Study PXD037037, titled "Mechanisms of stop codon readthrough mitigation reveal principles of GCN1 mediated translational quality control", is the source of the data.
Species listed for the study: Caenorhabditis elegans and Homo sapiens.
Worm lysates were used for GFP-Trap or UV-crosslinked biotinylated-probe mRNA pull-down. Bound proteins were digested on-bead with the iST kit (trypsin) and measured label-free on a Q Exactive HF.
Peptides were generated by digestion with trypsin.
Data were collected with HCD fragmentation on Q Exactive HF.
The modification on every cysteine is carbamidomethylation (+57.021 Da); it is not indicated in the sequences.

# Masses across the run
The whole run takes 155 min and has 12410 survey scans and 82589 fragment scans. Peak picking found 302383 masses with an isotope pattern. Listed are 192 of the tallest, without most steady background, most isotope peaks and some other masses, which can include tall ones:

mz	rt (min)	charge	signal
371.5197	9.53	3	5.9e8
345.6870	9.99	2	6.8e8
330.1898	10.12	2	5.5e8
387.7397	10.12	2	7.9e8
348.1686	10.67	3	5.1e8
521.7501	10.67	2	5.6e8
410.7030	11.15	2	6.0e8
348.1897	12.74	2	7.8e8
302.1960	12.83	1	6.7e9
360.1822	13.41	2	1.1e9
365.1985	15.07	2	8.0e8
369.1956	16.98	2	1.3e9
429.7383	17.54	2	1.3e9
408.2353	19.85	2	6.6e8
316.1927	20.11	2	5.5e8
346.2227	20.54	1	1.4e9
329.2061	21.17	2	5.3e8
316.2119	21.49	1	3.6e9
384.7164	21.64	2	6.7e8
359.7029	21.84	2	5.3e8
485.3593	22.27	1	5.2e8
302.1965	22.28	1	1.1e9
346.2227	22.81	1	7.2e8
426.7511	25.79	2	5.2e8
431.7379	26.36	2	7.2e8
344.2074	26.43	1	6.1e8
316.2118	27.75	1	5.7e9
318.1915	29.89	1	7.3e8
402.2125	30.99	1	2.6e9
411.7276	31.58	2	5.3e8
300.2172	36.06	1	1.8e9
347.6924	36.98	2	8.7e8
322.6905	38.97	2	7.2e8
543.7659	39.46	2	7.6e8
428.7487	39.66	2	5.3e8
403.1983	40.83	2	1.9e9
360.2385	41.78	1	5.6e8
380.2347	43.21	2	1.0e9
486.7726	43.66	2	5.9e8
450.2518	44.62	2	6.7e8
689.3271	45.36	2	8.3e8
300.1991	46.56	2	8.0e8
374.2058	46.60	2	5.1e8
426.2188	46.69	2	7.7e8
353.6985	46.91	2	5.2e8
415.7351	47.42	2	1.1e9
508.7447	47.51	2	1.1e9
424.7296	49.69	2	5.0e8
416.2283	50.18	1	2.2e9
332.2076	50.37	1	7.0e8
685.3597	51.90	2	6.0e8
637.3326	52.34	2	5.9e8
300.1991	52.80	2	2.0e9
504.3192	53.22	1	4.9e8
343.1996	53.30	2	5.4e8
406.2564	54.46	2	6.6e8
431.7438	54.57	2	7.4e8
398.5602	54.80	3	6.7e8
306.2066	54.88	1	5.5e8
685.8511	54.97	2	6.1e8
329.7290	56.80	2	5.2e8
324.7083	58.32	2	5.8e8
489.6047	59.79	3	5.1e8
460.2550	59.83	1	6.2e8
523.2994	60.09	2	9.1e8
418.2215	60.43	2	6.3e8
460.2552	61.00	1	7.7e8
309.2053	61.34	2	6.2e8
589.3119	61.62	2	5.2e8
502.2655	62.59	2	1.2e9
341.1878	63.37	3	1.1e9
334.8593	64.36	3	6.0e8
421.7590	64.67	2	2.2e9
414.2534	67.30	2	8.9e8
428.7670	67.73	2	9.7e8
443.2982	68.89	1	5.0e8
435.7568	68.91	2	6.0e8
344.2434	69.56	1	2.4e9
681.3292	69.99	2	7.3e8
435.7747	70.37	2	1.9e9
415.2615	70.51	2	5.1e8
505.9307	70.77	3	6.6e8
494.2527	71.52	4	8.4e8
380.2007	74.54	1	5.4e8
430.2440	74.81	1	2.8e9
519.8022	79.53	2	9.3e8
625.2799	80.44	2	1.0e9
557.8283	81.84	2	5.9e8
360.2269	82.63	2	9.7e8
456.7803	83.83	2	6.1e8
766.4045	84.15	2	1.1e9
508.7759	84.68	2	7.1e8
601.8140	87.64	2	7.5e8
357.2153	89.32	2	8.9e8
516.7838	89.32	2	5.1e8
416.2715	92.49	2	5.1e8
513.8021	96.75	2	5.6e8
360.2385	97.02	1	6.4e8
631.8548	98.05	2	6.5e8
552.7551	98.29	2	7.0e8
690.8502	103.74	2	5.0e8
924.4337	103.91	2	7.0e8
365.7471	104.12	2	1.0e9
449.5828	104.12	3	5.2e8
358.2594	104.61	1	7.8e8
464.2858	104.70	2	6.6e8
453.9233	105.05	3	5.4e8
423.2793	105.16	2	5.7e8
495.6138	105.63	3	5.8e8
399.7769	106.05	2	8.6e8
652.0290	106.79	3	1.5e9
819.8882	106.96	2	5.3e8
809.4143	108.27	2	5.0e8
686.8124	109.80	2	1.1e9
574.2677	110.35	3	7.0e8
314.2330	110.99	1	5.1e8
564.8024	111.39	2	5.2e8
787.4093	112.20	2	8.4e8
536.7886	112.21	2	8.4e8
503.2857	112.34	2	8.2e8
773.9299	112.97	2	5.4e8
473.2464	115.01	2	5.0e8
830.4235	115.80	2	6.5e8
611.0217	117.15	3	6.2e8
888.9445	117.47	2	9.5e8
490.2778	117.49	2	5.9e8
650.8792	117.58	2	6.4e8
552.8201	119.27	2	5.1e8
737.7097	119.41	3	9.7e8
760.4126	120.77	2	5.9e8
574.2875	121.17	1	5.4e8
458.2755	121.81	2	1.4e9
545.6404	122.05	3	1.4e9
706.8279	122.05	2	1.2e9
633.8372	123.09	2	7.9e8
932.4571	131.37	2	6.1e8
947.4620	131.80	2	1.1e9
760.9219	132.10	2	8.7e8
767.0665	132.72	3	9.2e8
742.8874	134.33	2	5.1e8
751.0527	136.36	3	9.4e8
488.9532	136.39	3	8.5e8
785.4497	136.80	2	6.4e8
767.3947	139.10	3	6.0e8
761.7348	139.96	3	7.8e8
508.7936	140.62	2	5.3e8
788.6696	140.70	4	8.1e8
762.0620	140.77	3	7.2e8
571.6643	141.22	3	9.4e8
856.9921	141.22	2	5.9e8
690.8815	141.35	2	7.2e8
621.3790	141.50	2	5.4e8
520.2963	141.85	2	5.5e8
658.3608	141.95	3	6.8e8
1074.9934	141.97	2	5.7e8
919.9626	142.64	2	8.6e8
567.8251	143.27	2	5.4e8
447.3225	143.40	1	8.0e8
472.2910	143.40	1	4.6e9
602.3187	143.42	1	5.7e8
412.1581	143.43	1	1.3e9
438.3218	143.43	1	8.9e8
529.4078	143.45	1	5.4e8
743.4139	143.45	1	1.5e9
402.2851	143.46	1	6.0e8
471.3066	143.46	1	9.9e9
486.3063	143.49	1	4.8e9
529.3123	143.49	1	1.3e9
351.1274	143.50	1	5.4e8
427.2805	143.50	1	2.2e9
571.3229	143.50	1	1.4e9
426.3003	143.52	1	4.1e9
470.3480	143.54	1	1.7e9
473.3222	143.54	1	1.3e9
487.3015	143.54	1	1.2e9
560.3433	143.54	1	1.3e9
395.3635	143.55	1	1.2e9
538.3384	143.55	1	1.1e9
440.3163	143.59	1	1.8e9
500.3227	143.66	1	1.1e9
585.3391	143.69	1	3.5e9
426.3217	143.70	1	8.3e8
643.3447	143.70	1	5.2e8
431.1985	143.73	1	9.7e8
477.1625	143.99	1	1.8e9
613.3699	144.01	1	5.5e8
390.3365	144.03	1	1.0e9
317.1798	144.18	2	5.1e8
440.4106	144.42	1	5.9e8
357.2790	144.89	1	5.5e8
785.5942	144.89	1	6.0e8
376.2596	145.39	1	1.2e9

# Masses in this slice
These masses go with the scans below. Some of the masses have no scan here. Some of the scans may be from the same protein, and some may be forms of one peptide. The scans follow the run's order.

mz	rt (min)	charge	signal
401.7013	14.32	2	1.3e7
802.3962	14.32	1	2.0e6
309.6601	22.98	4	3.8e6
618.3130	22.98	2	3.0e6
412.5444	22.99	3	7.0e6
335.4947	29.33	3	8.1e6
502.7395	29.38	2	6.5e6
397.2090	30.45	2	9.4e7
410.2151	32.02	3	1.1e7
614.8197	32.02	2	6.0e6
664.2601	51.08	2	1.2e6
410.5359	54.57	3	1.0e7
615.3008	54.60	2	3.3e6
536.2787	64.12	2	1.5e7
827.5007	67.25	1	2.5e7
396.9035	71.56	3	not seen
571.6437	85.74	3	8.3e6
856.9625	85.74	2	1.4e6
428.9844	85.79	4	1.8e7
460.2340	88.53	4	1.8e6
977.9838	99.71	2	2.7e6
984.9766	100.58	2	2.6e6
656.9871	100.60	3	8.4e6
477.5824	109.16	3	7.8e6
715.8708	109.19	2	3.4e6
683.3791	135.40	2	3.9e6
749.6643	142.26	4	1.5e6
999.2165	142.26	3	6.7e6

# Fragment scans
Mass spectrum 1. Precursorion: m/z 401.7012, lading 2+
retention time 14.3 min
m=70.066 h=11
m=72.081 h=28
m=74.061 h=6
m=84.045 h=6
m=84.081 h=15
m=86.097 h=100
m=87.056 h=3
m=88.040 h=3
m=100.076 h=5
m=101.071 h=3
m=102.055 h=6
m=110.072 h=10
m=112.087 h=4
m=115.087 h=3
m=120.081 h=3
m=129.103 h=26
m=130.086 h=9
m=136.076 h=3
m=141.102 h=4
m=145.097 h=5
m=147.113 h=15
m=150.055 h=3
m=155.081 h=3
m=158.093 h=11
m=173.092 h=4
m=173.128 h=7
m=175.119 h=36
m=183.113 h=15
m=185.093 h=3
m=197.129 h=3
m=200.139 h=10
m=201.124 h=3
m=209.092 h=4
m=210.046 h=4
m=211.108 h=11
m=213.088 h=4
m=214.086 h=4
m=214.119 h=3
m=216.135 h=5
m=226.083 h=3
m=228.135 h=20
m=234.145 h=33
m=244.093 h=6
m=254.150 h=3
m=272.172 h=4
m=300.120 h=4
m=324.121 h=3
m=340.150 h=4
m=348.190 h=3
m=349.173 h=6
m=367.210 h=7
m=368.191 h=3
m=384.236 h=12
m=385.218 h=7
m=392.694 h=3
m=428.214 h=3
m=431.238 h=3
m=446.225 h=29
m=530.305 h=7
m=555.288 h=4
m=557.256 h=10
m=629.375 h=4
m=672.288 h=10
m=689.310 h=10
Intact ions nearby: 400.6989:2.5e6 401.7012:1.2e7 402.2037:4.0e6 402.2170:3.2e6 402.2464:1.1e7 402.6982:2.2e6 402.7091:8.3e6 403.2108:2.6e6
Candidate peptides: {"LNEPDSK": "99%"}
Protein: Fatty acid synthase (fasn-1, P91871)
Fragment matches: 147.11 [y1]; 234.15 [y2]; 349.17 [y3]; 446.23 [y4]; 689.31 [y6]; 228.14 [b2]; 129.10 [y1-H2O]; 130.09 [y1-NH3]; 216.14 [y2-H2O]; 428.21 [y4-H2O]; 557.26 [y5-H2O]; 672.29 [y6-NH3]; 211.11 [b2-NH3]; 340.15 [b3-NH3]; 200.14 [a2]; 392.69 [precursor-H2O²⁺]; 185.09 [int. PD-CO]; 213.09 [int. PD]; 226.08 [int. NE-H2O]; 244.09 [int. NE]; 300.12 [int. PDS]; 70.07 [imm(P)]; 84.05 [imm(E-H2O)]; 84.08 [imm(K-NH3)]; 86.10 [imm(L/I)]; 87.06 [imm(N)]; 88.04 [imm(D)]; 102.06 [imm(E)]

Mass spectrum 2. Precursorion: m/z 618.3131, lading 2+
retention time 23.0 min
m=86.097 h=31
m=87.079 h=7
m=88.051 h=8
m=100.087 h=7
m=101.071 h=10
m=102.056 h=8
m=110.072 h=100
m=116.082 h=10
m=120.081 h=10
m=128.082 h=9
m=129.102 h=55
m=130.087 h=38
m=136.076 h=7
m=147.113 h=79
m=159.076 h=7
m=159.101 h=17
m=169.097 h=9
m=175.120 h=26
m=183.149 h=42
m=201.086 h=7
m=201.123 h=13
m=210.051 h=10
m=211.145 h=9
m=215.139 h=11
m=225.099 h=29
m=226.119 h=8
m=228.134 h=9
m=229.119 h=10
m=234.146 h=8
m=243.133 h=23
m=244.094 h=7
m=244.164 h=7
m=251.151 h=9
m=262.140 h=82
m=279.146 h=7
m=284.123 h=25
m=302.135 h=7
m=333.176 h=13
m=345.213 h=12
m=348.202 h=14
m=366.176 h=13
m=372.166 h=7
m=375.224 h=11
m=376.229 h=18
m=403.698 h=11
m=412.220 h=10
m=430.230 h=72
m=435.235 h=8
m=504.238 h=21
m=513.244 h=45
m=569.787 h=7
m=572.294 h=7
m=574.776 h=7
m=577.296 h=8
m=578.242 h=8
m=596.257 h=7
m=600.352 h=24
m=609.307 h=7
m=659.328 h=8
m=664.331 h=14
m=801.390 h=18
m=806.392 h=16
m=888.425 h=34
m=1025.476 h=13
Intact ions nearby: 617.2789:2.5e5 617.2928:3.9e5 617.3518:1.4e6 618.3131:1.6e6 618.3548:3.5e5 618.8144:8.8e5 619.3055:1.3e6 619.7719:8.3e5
Candidate peptides: {"PLHSHSFPADK": "99%"}
Protein: Fatty acid synthase (fasn-1, P91871)
Fragment matches: 147.11 [y1]; 262.14 [y2]; 333.18 [y3]; 430.23 [y4]; 577.30 [y5]; 664.33 [y6]; 801.39 [y7]; 888.43 [y8]; 1025.48 [y9]; 513.24 [y9²⁺]; 569.79 [y10²⁺]; 211.15 [b2]; 348.20 [b3]; 435.24 [b4]; 572.29 [b5]; 659.33 [b6]; 806.39 [b7]; 403.70 [b7²⁺]; 129.10 [y1-H2O]; 130.09 [y1-NH3]; 412.22 [y4-H2O]; 504.24 [y9-H2O²⁺]; 183.15 [a2]; 609.31 [precursor-H2O²⁺]; 169.10 [int. PA]; 225.10 [int. HS]; 251.15 [int. LH]; 284.12 [int. PAD]; 372.17 [int. HSF]; 86.10 [imm(L/I)]; 110.07 [imm(H)]; 120.08 [imm(F)]

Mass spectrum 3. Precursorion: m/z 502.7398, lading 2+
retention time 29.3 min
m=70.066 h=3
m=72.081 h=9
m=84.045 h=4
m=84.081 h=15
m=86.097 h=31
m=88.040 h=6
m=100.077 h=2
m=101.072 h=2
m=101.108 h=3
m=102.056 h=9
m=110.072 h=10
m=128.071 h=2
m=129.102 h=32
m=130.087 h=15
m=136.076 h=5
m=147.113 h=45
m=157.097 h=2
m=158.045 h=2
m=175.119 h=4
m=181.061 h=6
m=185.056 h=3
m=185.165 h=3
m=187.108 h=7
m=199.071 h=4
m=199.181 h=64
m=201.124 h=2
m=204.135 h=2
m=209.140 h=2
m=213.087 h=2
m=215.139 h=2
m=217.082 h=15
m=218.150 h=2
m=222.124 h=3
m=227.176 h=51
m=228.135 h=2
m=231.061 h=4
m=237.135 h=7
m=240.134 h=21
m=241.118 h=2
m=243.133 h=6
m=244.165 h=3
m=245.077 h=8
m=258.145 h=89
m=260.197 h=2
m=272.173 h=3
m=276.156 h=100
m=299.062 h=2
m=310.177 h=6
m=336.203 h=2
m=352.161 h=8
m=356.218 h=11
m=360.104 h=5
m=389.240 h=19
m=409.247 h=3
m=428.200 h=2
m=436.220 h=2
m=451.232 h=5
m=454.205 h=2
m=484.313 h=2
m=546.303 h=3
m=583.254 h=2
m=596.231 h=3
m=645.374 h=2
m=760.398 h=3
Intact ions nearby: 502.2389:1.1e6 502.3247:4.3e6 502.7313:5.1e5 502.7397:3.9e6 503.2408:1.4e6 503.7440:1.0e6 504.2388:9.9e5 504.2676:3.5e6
Candidate peptides: {"DEDVHVYK": "99%"}
Protein: Fatty acid synthase (fasn-1, P91871)
Fragment matches: 147.11 [y1]; 310.18 [y2]; 409.25 [y3]; 546.30 [y4]; 645.37 [y5]; 760.40 [y6]; 245.08 [b2]; 360.10 [b3]; 596.23 [b5]; 129.10 [y1-H2O]; 130.09 [y1-NH3]; 436.22 [y7-H2O²⁺]; 88.04 [a1]; 217.08 [a2]; 336.20 [int. VHV]; 352.16 [int. DVH]; 451.23 [int. DVHV]; 72.08 [imm(V)]; 84.05 [imm(E-H2O)]; 84.08 [imm(K-NH3)]; 101.11 [imm(K)]; 102.06 [imm(E)]; 110.07 [imm(H)]; 136.08 [imm(Y)]

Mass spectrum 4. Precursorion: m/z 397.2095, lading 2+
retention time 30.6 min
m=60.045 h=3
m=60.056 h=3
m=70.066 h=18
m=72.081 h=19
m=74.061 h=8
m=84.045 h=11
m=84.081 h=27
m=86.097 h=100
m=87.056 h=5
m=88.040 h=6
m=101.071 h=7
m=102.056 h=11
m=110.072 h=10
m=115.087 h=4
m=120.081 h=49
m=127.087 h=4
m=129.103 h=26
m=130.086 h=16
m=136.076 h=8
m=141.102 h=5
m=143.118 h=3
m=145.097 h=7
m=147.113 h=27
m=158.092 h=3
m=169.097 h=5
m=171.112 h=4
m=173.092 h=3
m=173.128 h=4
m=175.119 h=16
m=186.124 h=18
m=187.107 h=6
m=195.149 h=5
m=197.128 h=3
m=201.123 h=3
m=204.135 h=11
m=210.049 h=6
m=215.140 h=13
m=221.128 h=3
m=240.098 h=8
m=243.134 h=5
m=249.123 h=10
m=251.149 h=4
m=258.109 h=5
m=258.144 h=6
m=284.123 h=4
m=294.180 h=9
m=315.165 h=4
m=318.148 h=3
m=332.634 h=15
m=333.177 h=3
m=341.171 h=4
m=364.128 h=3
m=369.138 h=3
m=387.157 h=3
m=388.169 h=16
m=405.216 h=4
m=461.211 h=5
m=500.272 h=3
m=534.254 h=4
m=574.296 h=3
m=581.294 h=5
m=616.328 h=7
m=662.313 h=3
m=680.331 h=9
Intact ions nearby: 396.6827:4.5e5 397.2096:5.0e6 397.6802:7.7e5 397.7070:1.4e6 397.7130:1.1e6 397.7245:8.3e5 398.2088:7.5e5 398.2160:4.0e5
Candidate peptides: {"LGM[Oxidation]LTDK": "45%", "other": "55%"}
Protein: Fatty acid synthase (fasn-1, P91871), if the peptide is right
Fragment matches: 147.11 [y1]; 680.33 [y6]; 171.11 [b2]; 318.15 [b3]; 129.10 [y1-H2O]; 130.09 [y1-NH3]; 616.33 [y6-CH4SO]; 662.31 [y6-H2O]; 143.12 [a2]; 74.06 [imm(T)]; 84.08 [imm(K-NH3)]; 86.10 [imm(L/I)]; 88.04 [imm(D)]

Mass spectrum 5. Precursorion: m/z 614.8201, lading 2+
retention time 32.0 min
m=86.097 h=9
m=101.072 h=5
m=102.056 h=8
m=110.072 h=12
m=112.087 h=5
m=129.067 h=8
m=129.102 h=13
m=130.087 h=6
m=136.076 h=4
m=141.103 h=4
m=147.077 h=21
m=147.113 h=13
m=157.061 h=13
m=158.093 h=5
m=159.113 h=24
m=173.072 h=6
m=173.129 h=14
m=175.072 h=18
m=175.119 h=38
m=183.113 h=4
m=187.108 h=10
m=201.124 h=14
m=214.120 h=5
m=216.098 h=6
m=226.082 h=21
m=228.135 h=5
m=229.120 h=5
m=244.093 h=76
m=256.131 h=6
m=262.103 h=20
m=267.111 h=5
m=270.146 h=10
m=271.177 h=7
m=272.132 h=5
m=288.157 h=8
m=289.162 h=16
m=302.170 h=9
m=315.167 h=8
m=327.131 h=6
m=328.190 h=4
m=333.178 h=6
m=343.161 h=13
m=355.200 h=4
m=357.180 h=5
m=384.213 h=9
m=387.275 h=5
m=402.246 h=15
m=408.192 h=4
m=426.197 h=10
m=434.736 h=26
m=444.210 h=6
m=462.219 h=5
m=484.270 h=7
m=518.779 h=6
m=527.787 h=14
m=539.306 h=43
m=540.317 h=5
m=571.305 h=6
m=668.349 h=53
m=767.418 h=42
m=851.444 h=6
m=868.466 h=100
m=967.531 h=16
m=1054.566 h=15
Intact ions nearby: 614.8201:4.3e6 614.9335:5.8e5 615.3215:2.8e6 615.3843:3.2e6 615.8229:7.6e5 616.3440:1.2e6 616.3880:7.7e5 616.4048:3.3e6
Candidate peptides: {"SSSVTVEHINR": "99%"}
Protein: Fatty acid synthase (fasn-1, P91871)
Fragment matches: 175.12 [y1]; 289.16 [y2]; 402.25 [y3]; 539.31 [y4]; 668.35 [y5]; 767.42 [y6]; 384.21 [y6²⁺]; 868.47 [y7]; 434.74 [y7²⁺]; 967.53 [y8]; 484.27 [y8²⁺]; 1054.57 [y9]; 527.79 [y9²⁺]; 571.31 [y10²⁺]; 175.07 [b2]; 262.10 [b3]; 462.22 [b5]; 158.09 [y1-NH3]; 272.13 [y2-NH3]; 851.44 [y7-NH3]; 518.78 [y9-H2O²⁺]; 157.06 [b2-H2O]; 244.09 [b3-H2O]; 343.16 [b4-H2O]; 444.21 [b5-H2O]; 147.08 [a2]; 159.11 [int. SV-CO]; 173.13 [int. VT-CO]; 183.11 [int. VT-H2O]; 187.11 [int. SV]; 201.12 [int. VT]; 228.14 [int. IN]; 229.12 [int. VE]; 267.11 [int. EH]; 270.15 [int. SVT-H2O]; 288.16 [int. SVT]; 86.10 [imm(L/I)]; 102.06 [imm(E)]; 110.07 [imm(H)]; 112.09 [imm(R-NH3)]

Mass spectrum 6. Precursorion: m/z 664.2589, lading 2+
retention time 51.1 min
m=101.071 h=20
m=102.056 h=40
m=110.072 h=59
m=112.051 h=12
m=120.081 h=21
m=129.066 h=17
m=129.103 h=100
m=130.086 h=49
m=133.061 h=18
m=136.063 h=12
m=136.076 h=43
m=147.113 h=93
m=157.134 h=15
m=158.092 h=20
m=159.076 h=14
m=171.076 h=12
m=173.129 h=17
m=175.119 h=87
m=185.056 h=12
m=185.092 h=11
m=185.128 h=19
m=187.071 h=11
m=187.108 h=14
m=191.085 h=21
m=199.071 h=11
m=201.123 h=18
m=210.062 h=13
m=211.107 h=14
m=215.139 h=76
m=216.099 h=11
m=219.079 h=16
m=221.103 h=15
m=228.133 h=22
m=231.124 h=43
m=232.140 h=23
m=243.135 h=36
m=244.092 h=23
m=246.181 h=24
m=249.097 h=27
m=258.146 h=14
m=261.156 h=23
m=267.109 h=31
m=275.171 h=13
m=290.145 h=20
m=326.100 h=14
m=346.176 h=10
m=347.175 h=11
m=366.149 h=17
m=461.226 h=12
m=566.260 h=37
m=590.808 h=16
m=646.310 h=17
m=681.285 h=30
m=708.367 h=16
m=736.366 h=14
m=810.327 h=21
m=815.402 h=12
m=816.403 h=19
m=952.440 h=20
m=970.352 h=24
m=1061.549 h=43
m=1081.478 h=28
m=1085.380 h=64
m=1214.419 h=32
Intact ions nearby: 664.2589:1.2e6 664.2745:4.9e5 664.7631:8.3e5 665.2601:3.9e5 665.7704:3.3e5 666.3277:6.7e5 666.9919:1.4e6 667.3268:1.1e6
Candidate peptides: {"IEDCEDFEDR": "99%"}
Protein: Fatty acid synthase (fasn-1, P91871)
Fragment matches: 175.12 [y1]; 290.15 [y2]; 566.26 [y4]; 681.29 [y5]; 810.33 [y6]; 970.35 [y7]; 1085.38 [y8]; 1214.42 [y9]; 243.14 [b2]; 158.09 [y1-NH3]; 215.14 [a2]; 102.06 [imm(E)]; 120.08 [imm(F)]

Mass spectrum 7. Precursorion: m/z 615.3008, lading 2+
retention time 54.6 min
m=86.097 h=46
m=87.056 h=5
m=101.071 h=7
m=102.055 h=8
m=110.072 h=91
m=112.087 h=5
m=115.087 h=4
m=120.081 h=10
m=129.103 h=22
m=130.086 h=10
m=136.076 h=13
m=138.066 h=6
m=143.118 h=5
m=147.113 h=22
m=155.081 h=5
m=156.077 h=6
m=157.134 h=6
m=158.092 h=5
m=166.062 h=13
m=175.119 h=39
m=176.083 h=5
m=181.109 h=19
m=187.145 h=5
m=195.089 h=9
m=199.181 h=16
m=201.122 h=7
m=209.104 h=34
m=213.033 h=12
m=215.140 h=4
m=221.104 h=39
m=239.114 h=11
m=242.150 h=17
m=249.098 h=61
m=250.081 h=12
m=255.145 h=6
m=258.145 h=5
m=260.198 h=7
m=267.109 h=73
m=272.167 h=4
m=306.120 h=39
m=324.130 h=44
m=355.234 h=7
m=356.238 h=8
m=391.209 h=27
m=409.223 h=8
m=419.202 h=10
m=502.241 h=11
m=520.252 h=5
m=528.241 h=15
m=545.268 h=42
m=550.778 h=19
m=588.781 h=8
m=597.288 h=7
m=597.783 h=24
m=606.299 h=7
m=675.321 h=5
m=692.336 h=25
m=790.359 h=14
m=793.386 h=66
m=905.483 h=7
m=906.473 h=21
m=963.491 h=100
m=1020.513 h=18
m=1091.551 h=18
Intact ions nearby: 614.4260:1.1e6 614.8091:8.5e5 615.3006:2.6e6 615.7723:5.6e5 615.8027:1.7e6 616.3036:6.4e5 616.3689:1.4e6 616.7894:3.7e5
Candidate peptides: {"EHGITFPSGER": "99%"}
Protein: Fatty acid synthase (fasn-1, P91871)
Fragment matches: 175.12 [y1]; 545.27 [y5]; 692.34 [y6]; 793.39 [y7]; 906.47 [y8]; 963.49 [y9]; 550.78 [y10²⁺]; 267.11 [b2]; 324.13 [b3]; 528.24 [b10²⁺]; 158.09 [y1-NH3]; 249.10 [b2-H2O]; 306.12 [b3-H2O]; 419.20 [b4-H2O]; 520.25 [b5-H2O]; 102.06 [a1]; 239.11 [a2]; 606.30 [precursor-H2O²⁺]; 187.15 [int. IT-CO]; 195.09 [int. HG]; 215.14 [int. IT]; 409.22 [int. HGIT]; 86.10 [imm(L/I)]; 110.07 [imm(H)]; 112.09 [imm(R-NH3)]; 120.08 [imm(F)]

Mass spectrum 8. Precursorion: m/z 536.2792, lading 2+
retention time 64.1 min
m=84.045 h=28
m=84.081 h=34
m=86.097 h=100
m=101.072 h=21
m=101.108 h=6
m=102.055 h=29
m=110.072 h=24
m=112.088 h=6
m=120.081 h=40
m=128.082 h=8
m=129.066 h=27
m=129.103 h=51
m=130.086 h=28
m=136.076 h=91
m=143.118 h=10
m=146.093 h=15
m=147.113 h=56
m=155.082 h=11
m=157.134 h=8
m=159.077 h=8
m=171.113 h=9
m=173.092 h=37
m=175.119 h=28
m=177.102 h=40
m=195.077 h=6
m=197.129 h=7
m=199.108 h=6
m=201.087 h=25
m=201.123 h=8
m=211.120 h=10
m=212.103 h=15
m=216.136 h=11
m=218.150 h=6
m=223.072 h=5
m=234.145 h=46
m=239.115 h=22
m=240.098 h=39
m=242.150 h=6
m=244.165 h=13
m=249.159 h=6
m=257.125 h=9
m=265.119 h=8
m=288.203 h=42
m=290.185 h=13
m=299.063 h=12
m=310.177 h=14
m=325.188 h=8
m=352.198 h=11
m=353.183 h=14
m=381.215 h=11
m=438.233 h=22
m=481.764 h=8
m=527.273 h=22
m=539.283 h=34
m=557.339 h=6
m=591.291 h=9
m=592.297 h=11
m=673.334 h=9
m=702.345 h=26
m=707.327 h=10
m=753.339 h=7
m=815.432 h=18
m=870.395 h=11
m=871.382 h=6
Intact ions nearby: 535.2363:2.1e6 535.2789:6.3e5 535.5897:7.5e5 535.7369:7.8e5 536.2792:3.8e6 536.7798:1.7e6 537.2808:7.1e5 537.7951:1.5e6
Candidate peptides: {"QQLYTGFSK": "99%"}
Protein: Fatty acid synthase (fasn-1, P91871)
Fragment matches: 147.11 [y1]; 234.15 [y2]; 381.22 [y3]; 438.23 [y4]; 539.28 [y5]; 702.35 [y6]; 815.43 [y7]; 257.13 [b2]; 129.10 [y1-H2O]; 130.09 [y1-NH3]; 216.14 [y2-H2O]; 239.12 [b2-H2O]; 240.10 [b2-NH3]; 352.20 [b3-H2O]; 353.18 [b3-NH3]; 673.33 [b6-H2O]; 101.07 [a1]; 527.27 [precursor-H2O²⁺]; 159.08 [int. TG]; 242.15 [int. QL]; 265.12 [int. YT]; 84.05 [imm(Q-NH3)]; 84.08 [imm(K-NH3)]; 86.10 [imm(L/I)]; 101.11 [imm(K)]; 120.08 [imm(F)]; 136.08 [imm(Y)]

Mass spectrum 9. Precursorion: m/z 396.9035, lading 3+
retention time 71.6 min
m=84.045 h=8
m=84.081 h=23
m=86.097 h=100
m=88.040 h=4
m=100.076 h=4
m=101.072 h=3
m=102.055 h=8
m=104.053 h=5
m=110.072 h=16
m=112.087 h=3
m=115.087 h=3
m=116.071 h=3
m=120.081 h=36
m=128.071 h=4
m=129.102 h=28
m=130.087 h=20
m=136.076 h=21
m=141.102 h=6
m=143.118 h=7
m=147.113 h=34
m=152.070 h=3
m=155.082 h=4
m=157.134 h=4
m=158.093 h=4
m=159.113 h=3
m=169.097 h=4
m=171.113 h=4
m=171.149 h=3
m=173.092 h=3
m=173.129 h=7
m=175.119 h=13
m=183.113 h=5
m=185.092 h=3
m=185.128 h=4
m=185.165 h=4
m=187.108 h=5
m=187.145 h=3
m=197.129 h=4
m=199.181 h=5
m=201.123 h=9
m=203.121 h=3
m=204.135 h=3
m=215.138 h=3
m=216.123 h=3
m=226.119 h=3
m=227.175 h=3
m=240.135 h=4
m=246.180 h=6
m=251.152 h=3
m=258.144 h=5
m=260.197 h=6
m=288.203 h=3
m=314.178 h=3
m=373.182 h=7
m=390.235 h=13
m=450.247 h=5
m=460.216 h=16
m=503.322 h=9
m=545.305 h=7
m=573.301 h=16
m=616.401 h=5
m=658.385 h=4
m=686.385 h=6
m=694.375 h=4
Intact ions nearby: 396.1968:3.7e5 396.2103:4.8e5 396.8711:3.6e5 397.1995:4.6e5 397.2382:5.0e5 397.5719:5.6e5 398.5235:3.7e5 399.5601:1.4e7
Candidate peptides: {"RTDSLLIGSVK": "95%"}
Protein: Fatty acid synthase (fasn-1, P91871)
Fragment matches: 147.11 [y1]; 246.18 [y2]; 390.24 [y4]; 503.32 [y5]; 616.40 [y6]; 373.18 [b3]; 460.22 [b4]; 573.30 [b5]; 686.39 [b6]; 129.10 [y1-H2O]; 130.09 [y1-NH3]; 187.11 [y4-NH3²⁺]; 545.31 [a5]; 658.39 [a6]; 143.12 [int. IG-CO]; 171.11 [int. IG]; 173.13 [int. SL-CO]; 183.11 [int. SL-H2O]; 199.18 [int. LL-CO]; 201.12 [int. SL]; 227.18 [int. LL]; 240.14 [int. IGS-H2O]; 258.14 [int. IGS]; 84.08 [imm(K-NH3)]; 86.10 [imm(L/I)]; 88.04 [imm(D)]; 112.09 [imm(R-NH3)]

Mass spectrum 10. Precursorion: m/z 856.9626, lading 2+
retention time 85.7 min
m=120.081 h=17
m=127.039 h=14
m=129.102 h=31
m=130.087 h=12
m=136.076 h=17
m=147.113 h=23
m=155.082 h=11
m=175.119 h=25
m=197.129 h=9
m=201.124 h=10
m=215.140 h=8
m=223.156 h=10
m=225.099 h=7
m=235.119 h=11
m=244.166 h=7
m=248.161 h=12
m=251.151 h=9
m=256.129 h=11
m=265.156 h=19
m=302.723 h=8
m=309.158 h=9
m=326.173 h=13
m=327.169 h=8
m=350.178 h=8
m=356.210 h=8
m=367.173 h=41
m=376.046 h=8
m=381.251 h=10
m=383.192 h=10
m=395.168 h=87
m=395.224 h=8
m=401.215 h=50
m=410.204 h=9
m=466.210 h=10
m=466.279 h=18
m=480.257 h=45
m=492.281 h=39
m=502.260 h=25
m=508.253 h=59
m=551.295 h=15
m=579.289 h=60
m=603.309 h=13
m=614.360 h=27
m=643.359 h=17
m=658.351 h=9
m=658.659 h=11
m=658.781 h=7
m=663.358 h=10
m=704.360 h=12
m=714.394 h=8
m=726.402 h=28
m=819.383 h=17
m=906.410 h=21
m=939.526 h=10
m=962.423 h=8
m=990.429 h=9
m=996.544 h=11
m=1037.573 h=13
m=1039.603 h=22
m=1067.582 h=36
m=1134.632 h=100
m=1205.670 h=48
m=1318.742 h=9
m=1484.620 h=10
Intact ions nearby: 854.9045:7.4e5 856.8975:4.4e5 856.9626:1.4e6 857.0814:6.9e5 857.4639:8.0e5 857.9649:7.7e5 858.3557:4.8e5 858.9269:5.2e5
Candidate peptides: {"AADHIAPPITPHPFTK": "99%"}
Protein: Fatty acid synthase (fasn-1, P91871)
Fragment matches: 147.11 [y1]; 248.16 [y2]; 492.28 [y4]; 726.40 [y6]; 1037.57 [y9]; 1134.63 [y10]; 1205.67 [y11]; 1318.74 [y12]; 395.17 [b4]; 508.25 [b5]; 579.29 [b6]; 129.10 [y1-H2O]; 130.09 [y1-NH3]; 367.17 [a4]; 480.26 [a5]; 551.30 [a6]; 197.13 [int. IT-H2O]; 215.14 [int. IT]; 223.16 [int. HI-CO]; 235.12 [int. PH]; 251.15 [int. HI]; 643.36 [int. PPITPH]; 120.08 [imm(F)]

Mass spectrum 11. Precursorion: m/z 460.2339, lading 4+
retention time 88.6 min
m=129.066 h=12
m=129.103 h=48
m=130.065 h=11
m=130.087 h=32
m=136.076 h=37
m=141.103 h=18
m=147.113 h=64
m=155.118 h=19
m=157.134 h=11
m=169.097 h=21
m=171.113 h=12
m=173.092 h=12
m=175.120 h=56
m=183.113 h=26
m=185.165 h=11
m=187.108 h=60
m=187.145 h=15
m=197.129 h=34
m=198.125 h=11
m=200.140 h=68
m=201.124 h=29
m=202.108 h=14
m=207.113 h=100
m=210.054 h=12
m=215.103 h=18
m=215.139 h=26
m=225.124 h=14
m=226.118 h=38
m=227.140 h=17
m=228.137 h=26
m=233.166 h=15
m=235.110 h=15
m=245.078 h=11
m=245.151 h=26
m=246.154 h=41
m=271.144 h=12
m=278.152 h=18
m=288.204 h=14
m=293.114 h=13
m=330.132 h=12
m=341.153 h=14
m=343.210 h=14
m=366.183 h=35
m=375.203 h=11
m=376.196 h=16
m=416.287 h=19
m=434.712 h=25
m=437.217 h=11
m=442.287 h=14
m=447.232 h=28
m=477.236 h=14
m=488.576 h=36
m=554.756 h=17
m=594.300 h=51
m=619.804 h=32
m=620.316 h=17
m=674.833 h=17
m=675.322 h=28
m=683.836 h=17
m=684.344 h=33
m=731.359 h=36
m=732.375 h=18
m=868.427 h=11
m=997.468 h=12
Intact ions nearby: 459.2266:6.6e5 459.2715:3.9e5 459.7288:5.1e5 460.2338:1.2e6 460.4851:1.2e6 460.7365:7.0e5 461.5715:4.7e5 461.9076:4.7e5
Candidate peptides: {"NLFPQLQEHHFANSR": "99%"}
Protein: Fatty acid synthase (fasn-1, P91871)
Fragment matches: 175.12 [y1]; 376.20 [y3]; 447.23 [y4]; 594.30 [y5]; 731.36 [y6]; 366.18 [y6²⁺]; 868.43 [y7]; 434.71 [y7²⁺]; 997.47 [y8]; 619.80 [y10²⁺]; 683.84 [y11²⁺]; 488.58 [y12³⁺]; 228.14 [b2]; 375.20 [b3]; 554.76 [y9-NH3²⁺]; 674.83 [y11-H2O²⁺]; 675.32 [y11-NH3²⁺]; 200.14 [a2]

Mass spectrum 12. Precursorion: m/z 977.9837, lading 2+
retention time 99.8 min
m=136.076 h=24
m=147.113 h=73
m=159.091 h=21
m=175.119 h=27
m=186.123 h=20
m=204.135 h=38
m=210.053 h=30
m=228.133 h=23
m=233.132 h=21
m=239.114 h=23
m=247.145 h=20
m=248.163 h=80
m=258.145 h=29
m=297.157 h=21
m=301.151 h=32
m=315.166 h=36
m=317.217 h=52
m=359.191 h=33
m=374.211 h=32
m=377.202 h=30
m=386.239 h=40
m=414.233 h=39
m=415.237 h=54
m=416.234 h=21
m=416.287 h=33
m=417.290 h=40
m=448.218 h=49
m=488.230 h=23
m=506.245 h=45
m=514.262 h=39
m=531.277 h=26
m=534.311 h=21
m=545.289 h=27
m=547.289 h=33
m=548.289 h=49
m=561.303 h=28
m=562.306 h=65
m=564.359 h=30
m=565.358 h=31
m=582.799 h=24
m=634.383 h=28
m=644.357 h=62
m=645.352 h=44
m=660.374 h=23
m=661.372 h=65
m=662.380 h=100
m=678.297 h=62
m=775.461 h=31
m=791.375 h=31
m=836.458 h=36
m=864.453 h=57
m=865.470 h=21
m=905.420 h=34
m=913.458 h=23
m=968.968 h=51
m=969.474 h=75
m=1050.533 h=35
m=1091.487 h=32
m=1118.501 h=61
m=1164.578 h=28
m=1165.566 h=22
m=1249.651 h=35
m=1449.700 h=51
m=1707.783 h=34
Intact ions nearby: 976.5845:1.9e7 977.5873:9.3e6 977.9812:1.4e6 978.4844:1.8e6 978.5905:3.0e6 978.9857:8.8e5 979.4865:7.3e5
Candidate peptides: {"EIRDGPPVWNIGDEETK": "99%"}
Protein: Fatty acid synthase (fasn-1, P91871)
Fragment matches: 147.11 [y1]; 248.16 [y2]; 377.20 [y3]; 506.25 [y4]; 678.30 [y6]; 791.38 [y7]; 905.42 [y8]; 1091.49 [y9]; 913.46 [y16²⁺]; 514.26 [b4]; 864.45 [b8]; 1050.53 [b9]; 1164.58 [b10]; 582.80 [b10²⁺]; 1449.70 [b13]; 1707.78 [b15]; 359.19 [y3-H2O]; 488.23 [y4-H2O]; 836.46 [a8]; 968.97 [precursor-H2O²⁺]; 969.47 [precursor-NH3²⁺]; 159.09 [imm(W)]

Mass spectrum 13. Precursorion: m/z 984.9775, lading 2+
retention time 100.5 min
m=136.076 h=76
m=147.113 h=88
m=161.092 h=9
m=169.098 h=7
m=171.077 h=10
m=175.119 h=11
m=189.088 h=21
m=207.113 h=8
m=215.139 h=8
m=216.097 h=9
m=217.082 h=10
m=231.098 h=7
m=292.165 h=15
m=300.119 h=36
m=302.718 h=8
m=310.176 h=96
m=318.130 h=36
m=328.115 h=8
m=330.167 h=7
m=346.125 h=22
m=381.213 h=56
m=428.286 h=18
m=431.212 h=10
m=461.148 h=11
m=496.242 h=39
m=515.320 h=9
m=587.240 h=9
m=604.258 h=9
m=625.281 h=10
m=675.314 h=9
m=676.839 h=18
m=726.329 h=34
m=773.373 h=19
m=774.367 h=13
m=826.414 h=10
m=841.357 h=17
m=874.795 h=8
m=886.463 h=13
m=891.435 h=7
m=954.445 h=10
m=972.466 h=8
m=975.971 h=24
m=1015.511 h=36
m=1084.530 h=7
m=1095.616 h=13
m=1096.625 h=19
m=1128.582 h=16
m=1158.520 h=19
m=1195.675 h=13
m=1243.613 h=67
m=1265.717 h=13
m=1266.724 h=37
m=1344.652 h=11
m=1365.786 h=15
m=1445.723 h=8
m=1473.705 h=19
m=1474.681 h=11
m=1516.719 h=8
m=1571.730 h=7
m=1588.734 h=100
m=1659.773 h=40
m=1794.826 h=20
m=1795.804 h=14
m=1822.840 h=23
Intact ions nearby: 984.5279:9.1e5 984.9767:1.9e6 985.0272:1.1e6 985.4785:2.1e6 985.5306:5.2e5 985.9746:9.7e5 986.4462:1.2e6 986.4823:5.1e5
Candidate peptides: {"TSEIADRIELDTEDAYK": "99%"}
Protein: Fatty acid synthase (fasn-1, P91871)
Fragment matches: 147.11 [y1]; 310.18 [y2]; 381.21 [y3]; 496.24 [y4]; 625.28 [y5]; 726.33 [y6]; 841.36 [y7]; 954.45 [y8]; 676.84 [y11²⁺]; 826.41 [y14²⁺]; 189.09 [b2]; 318.13 [b3]; 431.21 [b4]; 773.37 [b7]; 886.46 [b8]; 1015.51 [b9]; 1128.58 [b10]; 1243.61 [b11]; 1344.65 [b12]; 1473.71 [b13]; 1588.73 [b14]; 1659.77 [b15]; 1822.84 [b16]; 292.17 [y2-H2O]; 171.08 [b2-H2O]; 300.12 [b3-H2O]; 1571.73 [b14-NH3]; 161.09 [a2]; 975.97 [precursor-H2O²⁺]; 217.08 [int. SE]; 231.10 [int. TE]; 328.12 [int. DTE-H2O]; 330.17 [int. SEI]; 346.13 [int. DTE]; 461.15 [int. DTED]; 136.08 [imm(Y)]

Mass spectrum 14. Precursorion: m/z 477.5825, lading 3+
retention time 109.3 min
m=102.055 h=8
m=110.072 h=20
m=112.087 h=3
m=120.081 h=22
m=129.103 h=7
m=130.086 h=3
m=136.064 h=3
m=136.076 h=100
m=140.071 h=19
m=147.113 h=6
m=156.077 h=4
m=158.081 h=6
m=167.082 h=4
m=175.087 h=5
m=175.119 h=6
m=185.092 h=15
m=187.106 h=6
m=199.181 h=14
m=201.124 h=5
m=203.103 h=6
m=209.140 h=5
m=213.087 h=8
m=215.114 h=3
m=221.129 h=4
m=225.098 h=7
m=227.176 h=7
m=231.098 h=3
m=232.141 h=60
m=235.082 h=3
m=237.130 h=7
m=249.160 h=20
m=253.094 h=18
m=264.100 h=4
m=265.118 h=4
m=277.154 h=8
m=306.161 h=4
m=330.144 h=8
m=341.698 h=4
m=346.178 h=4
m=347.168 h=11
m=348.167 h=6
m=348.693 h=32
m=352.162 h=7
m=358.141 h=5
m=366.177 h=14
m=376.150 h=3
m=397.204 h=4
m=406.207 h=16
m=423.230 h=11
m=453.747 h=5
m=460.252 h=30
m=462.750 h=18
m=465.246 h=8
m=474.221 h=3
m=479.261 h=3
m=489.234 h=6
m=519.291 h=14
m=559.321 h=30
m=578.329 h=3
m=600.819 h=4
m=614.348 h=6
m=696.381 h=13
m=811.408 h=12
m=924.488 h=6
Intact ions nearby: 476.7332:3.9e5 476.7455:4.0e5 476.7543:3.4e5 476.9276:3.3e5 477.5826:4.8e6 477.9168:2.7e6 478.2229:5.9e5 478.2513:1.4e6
Candidate peptides: {"ETYLLDHVIDGR": "99%"}
Protein: Fatty acid synthase (fasn-1, P91871)
Fragment matches: 175.12 [y1]; 232.14 [y2]; 347.17 [y3]; 460.25 [y4]; 559.32 [y5]; 696.38 [y6]; 348.69 [y6²⁺]; 811.41 [y7]; 406.21 [y7²⁺]; 924.49 [y8]; 462.75 [y8²⁺]; 519.29 [y9²⁺]; 600.82 [y10²⁺]; 231.10 [b2]; 215.11 [y2-NH3]; 330.14 [y3-NH3]; 397.20 [y7-H2O²⁺]; 453.75 [y8-H2O²⁺]; 213.09 [b2-H2O]; 376.15 [b3-H2O]; 489.23 [b4-H2O]; 102.06 [a1]; 203.10 [a2]; 199.18 [int. LL-CO]; 225.10 [int. DH-CO]; 227.18 [int. LL]; 249.16 [int. YL-CO]; 253.09 [int. DH]; 265.12 [int. TY]; 277.15 [int. YL]; 352.16 [int. DHV]; 366.18 [int. LDH]; 465.25 [int. LDHV]; 479.26 [int. LLDH]; 110.07 [imm(H)]; 112.09 [imm(R-NH3)]; 136.08 [imm(Y)]

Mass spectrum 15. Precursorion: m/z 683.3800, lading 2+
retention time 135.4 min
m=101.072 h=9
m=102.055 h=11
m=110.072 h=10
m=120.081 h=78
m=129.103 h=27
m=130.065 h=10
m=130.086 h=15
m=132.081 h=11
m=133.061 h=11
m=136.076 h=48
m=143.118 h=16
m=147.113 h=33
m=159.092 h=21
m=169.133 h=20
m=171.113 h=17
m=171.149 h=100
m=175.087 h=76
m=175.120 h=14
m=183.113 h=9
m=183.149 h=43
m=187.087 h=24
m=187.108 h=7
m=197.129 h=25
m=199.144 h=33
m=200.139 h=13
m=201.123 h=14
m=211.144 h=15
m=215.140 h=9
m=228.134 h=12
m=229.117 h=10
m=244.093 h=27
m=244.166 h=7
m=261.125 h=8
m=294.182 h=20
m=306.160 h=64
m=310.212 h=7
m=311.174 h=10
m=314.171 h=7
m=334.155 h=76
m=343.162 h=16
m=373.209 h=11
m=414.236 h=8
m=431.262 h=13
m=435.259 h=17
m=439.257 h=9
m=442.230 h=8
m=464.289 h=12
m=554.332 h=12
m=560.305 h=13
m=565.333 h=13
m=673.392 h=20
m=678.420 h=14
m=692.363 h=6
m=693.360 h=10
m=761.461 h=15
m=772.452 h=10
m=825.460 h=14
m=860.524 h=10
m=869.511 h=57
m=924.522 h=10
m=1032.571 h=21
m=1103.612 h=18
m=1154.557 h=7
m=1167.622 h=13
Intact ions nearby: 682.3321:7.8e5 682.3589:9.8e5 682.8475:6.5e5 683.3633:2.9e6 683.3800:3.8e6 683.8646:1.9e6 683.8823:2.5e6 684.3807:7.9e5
Candidate peptides: {"VVDQVM[Oxidation]LTGLFK": "99%"}
Protein: Fatty acid synthase (fasn-1, P91871)
Fragment matches: 147.11 [y1]; 294.18 [y2]; 464.29 [y4]; 565.33 [y5]; 678.42 [y6]; 825.46 [y7]; 924.52 [y8]; 199.14 [b2]; 314.17 [b3]; 442.23 [b4]; 129.10 [y1-H2O]; 130.09 [y1-NH3]; 761.46 [y7-CH4SO]; 860.52 [y8-CH4SO]; 1103.61 [y10-CH4SO]; 171.15 [a2]; 414.24 [a4]; 343.16 [int. VDQ]; 101.07 [imm(Q)]; 120.08 [imm(F)]
Apparently also in the isolation window: FWYPVIEQGVK (2+), giving 334.16 [b2]; 431.26 [y4]; 560.31 [y5]; 673.39 [y6]; 772.45 [y7]; 869.51 [y8]; 1032.57 [y9]

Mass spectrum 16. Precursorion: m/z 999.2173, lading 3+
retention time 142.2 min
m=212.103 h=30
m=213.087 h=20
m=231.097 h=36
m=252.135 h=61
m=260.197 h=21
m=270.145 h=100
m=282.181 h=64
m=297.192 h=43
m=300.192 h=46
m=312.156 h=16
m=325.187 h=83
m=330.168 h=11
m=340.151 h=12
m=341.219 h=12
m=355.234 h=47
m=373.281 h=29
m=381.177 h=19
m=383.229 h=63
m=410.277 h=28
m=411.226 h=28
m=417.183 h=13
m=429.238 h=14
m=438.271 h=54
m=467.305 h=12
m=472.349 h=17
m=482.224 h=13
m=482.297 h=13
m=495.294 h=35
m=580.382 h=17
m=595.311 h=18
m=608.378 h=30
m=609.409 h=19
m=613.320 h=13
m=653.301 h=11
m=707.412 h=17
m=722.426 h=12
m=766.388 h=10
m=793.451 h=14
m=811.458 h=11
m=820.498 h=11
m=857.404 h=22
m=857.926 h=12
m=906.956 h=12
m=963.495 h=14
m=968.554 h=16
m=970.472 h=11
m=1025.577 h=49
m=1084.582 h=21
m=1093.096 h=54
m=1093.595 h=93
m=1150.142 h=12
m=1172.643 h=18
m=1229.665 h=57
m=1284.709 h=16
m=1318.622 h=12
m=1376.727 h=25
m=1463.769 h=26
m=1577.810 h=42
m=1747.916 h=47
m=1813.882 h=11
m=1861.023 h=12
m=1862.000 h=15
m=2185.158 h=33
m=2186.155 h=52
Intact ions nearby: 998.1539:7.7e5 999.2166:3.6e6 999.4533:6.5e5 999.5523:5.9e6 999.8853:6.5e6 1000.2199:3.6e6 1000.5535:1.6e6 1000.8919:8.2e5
Candidate peptides: {"VVTEPTALPGGLIGINSFGFGGSNTHVILK": "99%"}
Protein: Fatty acid synthase (fasn-1, P91871)
Fragment matches: 260.20 [y2]; 373.28 [y3]; 472.35 [y4]; 609.41 [y5]; 968.55 [y9]; 1025.58 [y10]; 1172.64 [y11]; 1229.67 [y12]; 1376.73 [y13]; 1463.77 [y14]; 1577.81 [y15]; 1747.92 [y17]; 1093.10 [y22²⁺]; 300.19 [b3]; 429.24 [b4]; 811.46 [b8]; 1084.58 [y22-NH3²⁺]; 282.18 [b3-H2O]; 411.23 [b4-H2O]; 793.45 [b8-H2O]; 212.10 [int. PGG]; 252.14 [int. PTA-H2O]; 270.15 [int. PTA]; 312.16 [int. VTE-H2O]; 325.19 [int. LPGG]; 330.17 [int. VTE]; 341.22 [int. GGLI]; 383.23 [int. PTAL]; 438.27 [int. PGGLI]; 495.29 [int. PGGLIG]; 1093.60 [y22²⁺ iso1]

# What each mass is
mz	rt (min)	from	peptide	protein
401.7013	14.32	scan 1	LNEPDSK	fasn-1
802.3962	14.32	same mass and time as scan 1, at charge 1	LNEPDSK	fasn-1
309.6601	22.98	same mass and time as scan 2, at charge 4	PLHSHSFPADK	fasn-1
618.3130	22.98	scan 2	PLHSHSFPADK	fasn-1
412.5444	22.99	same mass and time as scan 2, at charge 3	PLHSHSFPADK	fasn-1
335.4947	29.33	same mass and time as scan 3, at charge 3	DEDVHVYK	fasn-1
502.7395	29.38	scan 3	DEDVHVYK	fasn-1
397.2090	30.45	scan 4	LGM[Oxidation]LTDK (only a guess)	fasn-1, if the peptide is right
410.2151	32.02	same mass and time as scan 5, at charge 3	SSSVTVEHINR	fasn-1
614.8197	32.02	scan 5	SSSVTVEHINR	fasn-1
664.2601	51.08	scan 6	IEDCEDFEDR	fasn-1
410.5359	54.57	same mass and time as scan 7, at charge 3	EHGITFPSGER	fasn-1
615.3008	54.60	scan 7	EHGITFPSGER	fasn-1
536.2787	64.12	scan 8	QQLYTGFSK	fasn-1
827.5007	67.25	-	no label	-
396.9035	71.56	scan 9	RTDSLLIGSVK	fasn-1
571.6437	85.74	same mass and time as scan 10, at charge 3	AADHIAPPITPHPFTK	fasn-1
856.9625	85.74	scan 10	AADHIAPPITPHPFTK	fasn-1
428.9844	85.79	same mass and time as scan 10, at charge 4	AADHIAPPITPHPFTK	fasn-1
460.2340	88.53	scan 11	NLFPQLQEHHFANSR	fasn-1
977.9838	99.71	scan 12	EIRDGPPVWNIGDEETK	fasn-1
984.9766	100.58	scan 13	TSEIADRIELDTEDAYK	fasn-1
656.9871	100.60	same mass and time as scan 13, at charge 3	TSEIADRIELDTEDAYK	fasn-1
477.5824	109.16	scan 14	ETYLLDHVIDGR	fasn-1
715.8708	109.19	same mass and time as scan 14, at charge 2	ETYLLDHVIDGR	fasn-1
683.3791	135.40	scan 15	VVDQVM[Oxidation]LTGLFK	fasn-1
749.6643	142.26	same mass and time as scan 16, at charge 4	VVTEPTALPGGLIGINSFGFGGSNTHVILK	fasn-1
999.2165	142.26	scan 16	VVTEPTALPGGLIGINSFGFGGSNTHVILK	fasn-1

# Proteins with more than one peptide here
- Scans 1, 2, 3, 5, 6, 7, 8, 9, 10, 11, 12, 13, 14, 15 and 16: 15 peptides of Fatty acid synthase (fasn-1, P91871). These scans cover residues 294-304, 352-362, 412-457, 920-931, 1023-1039, 1193-1201, 1258-1267, 1515-1521, 1563-1579, 1606-1613, 1800-1814, 1918-1928, 2511-2522 and 2599-2609 of its 2613 residues. Scan 4 may belong here too.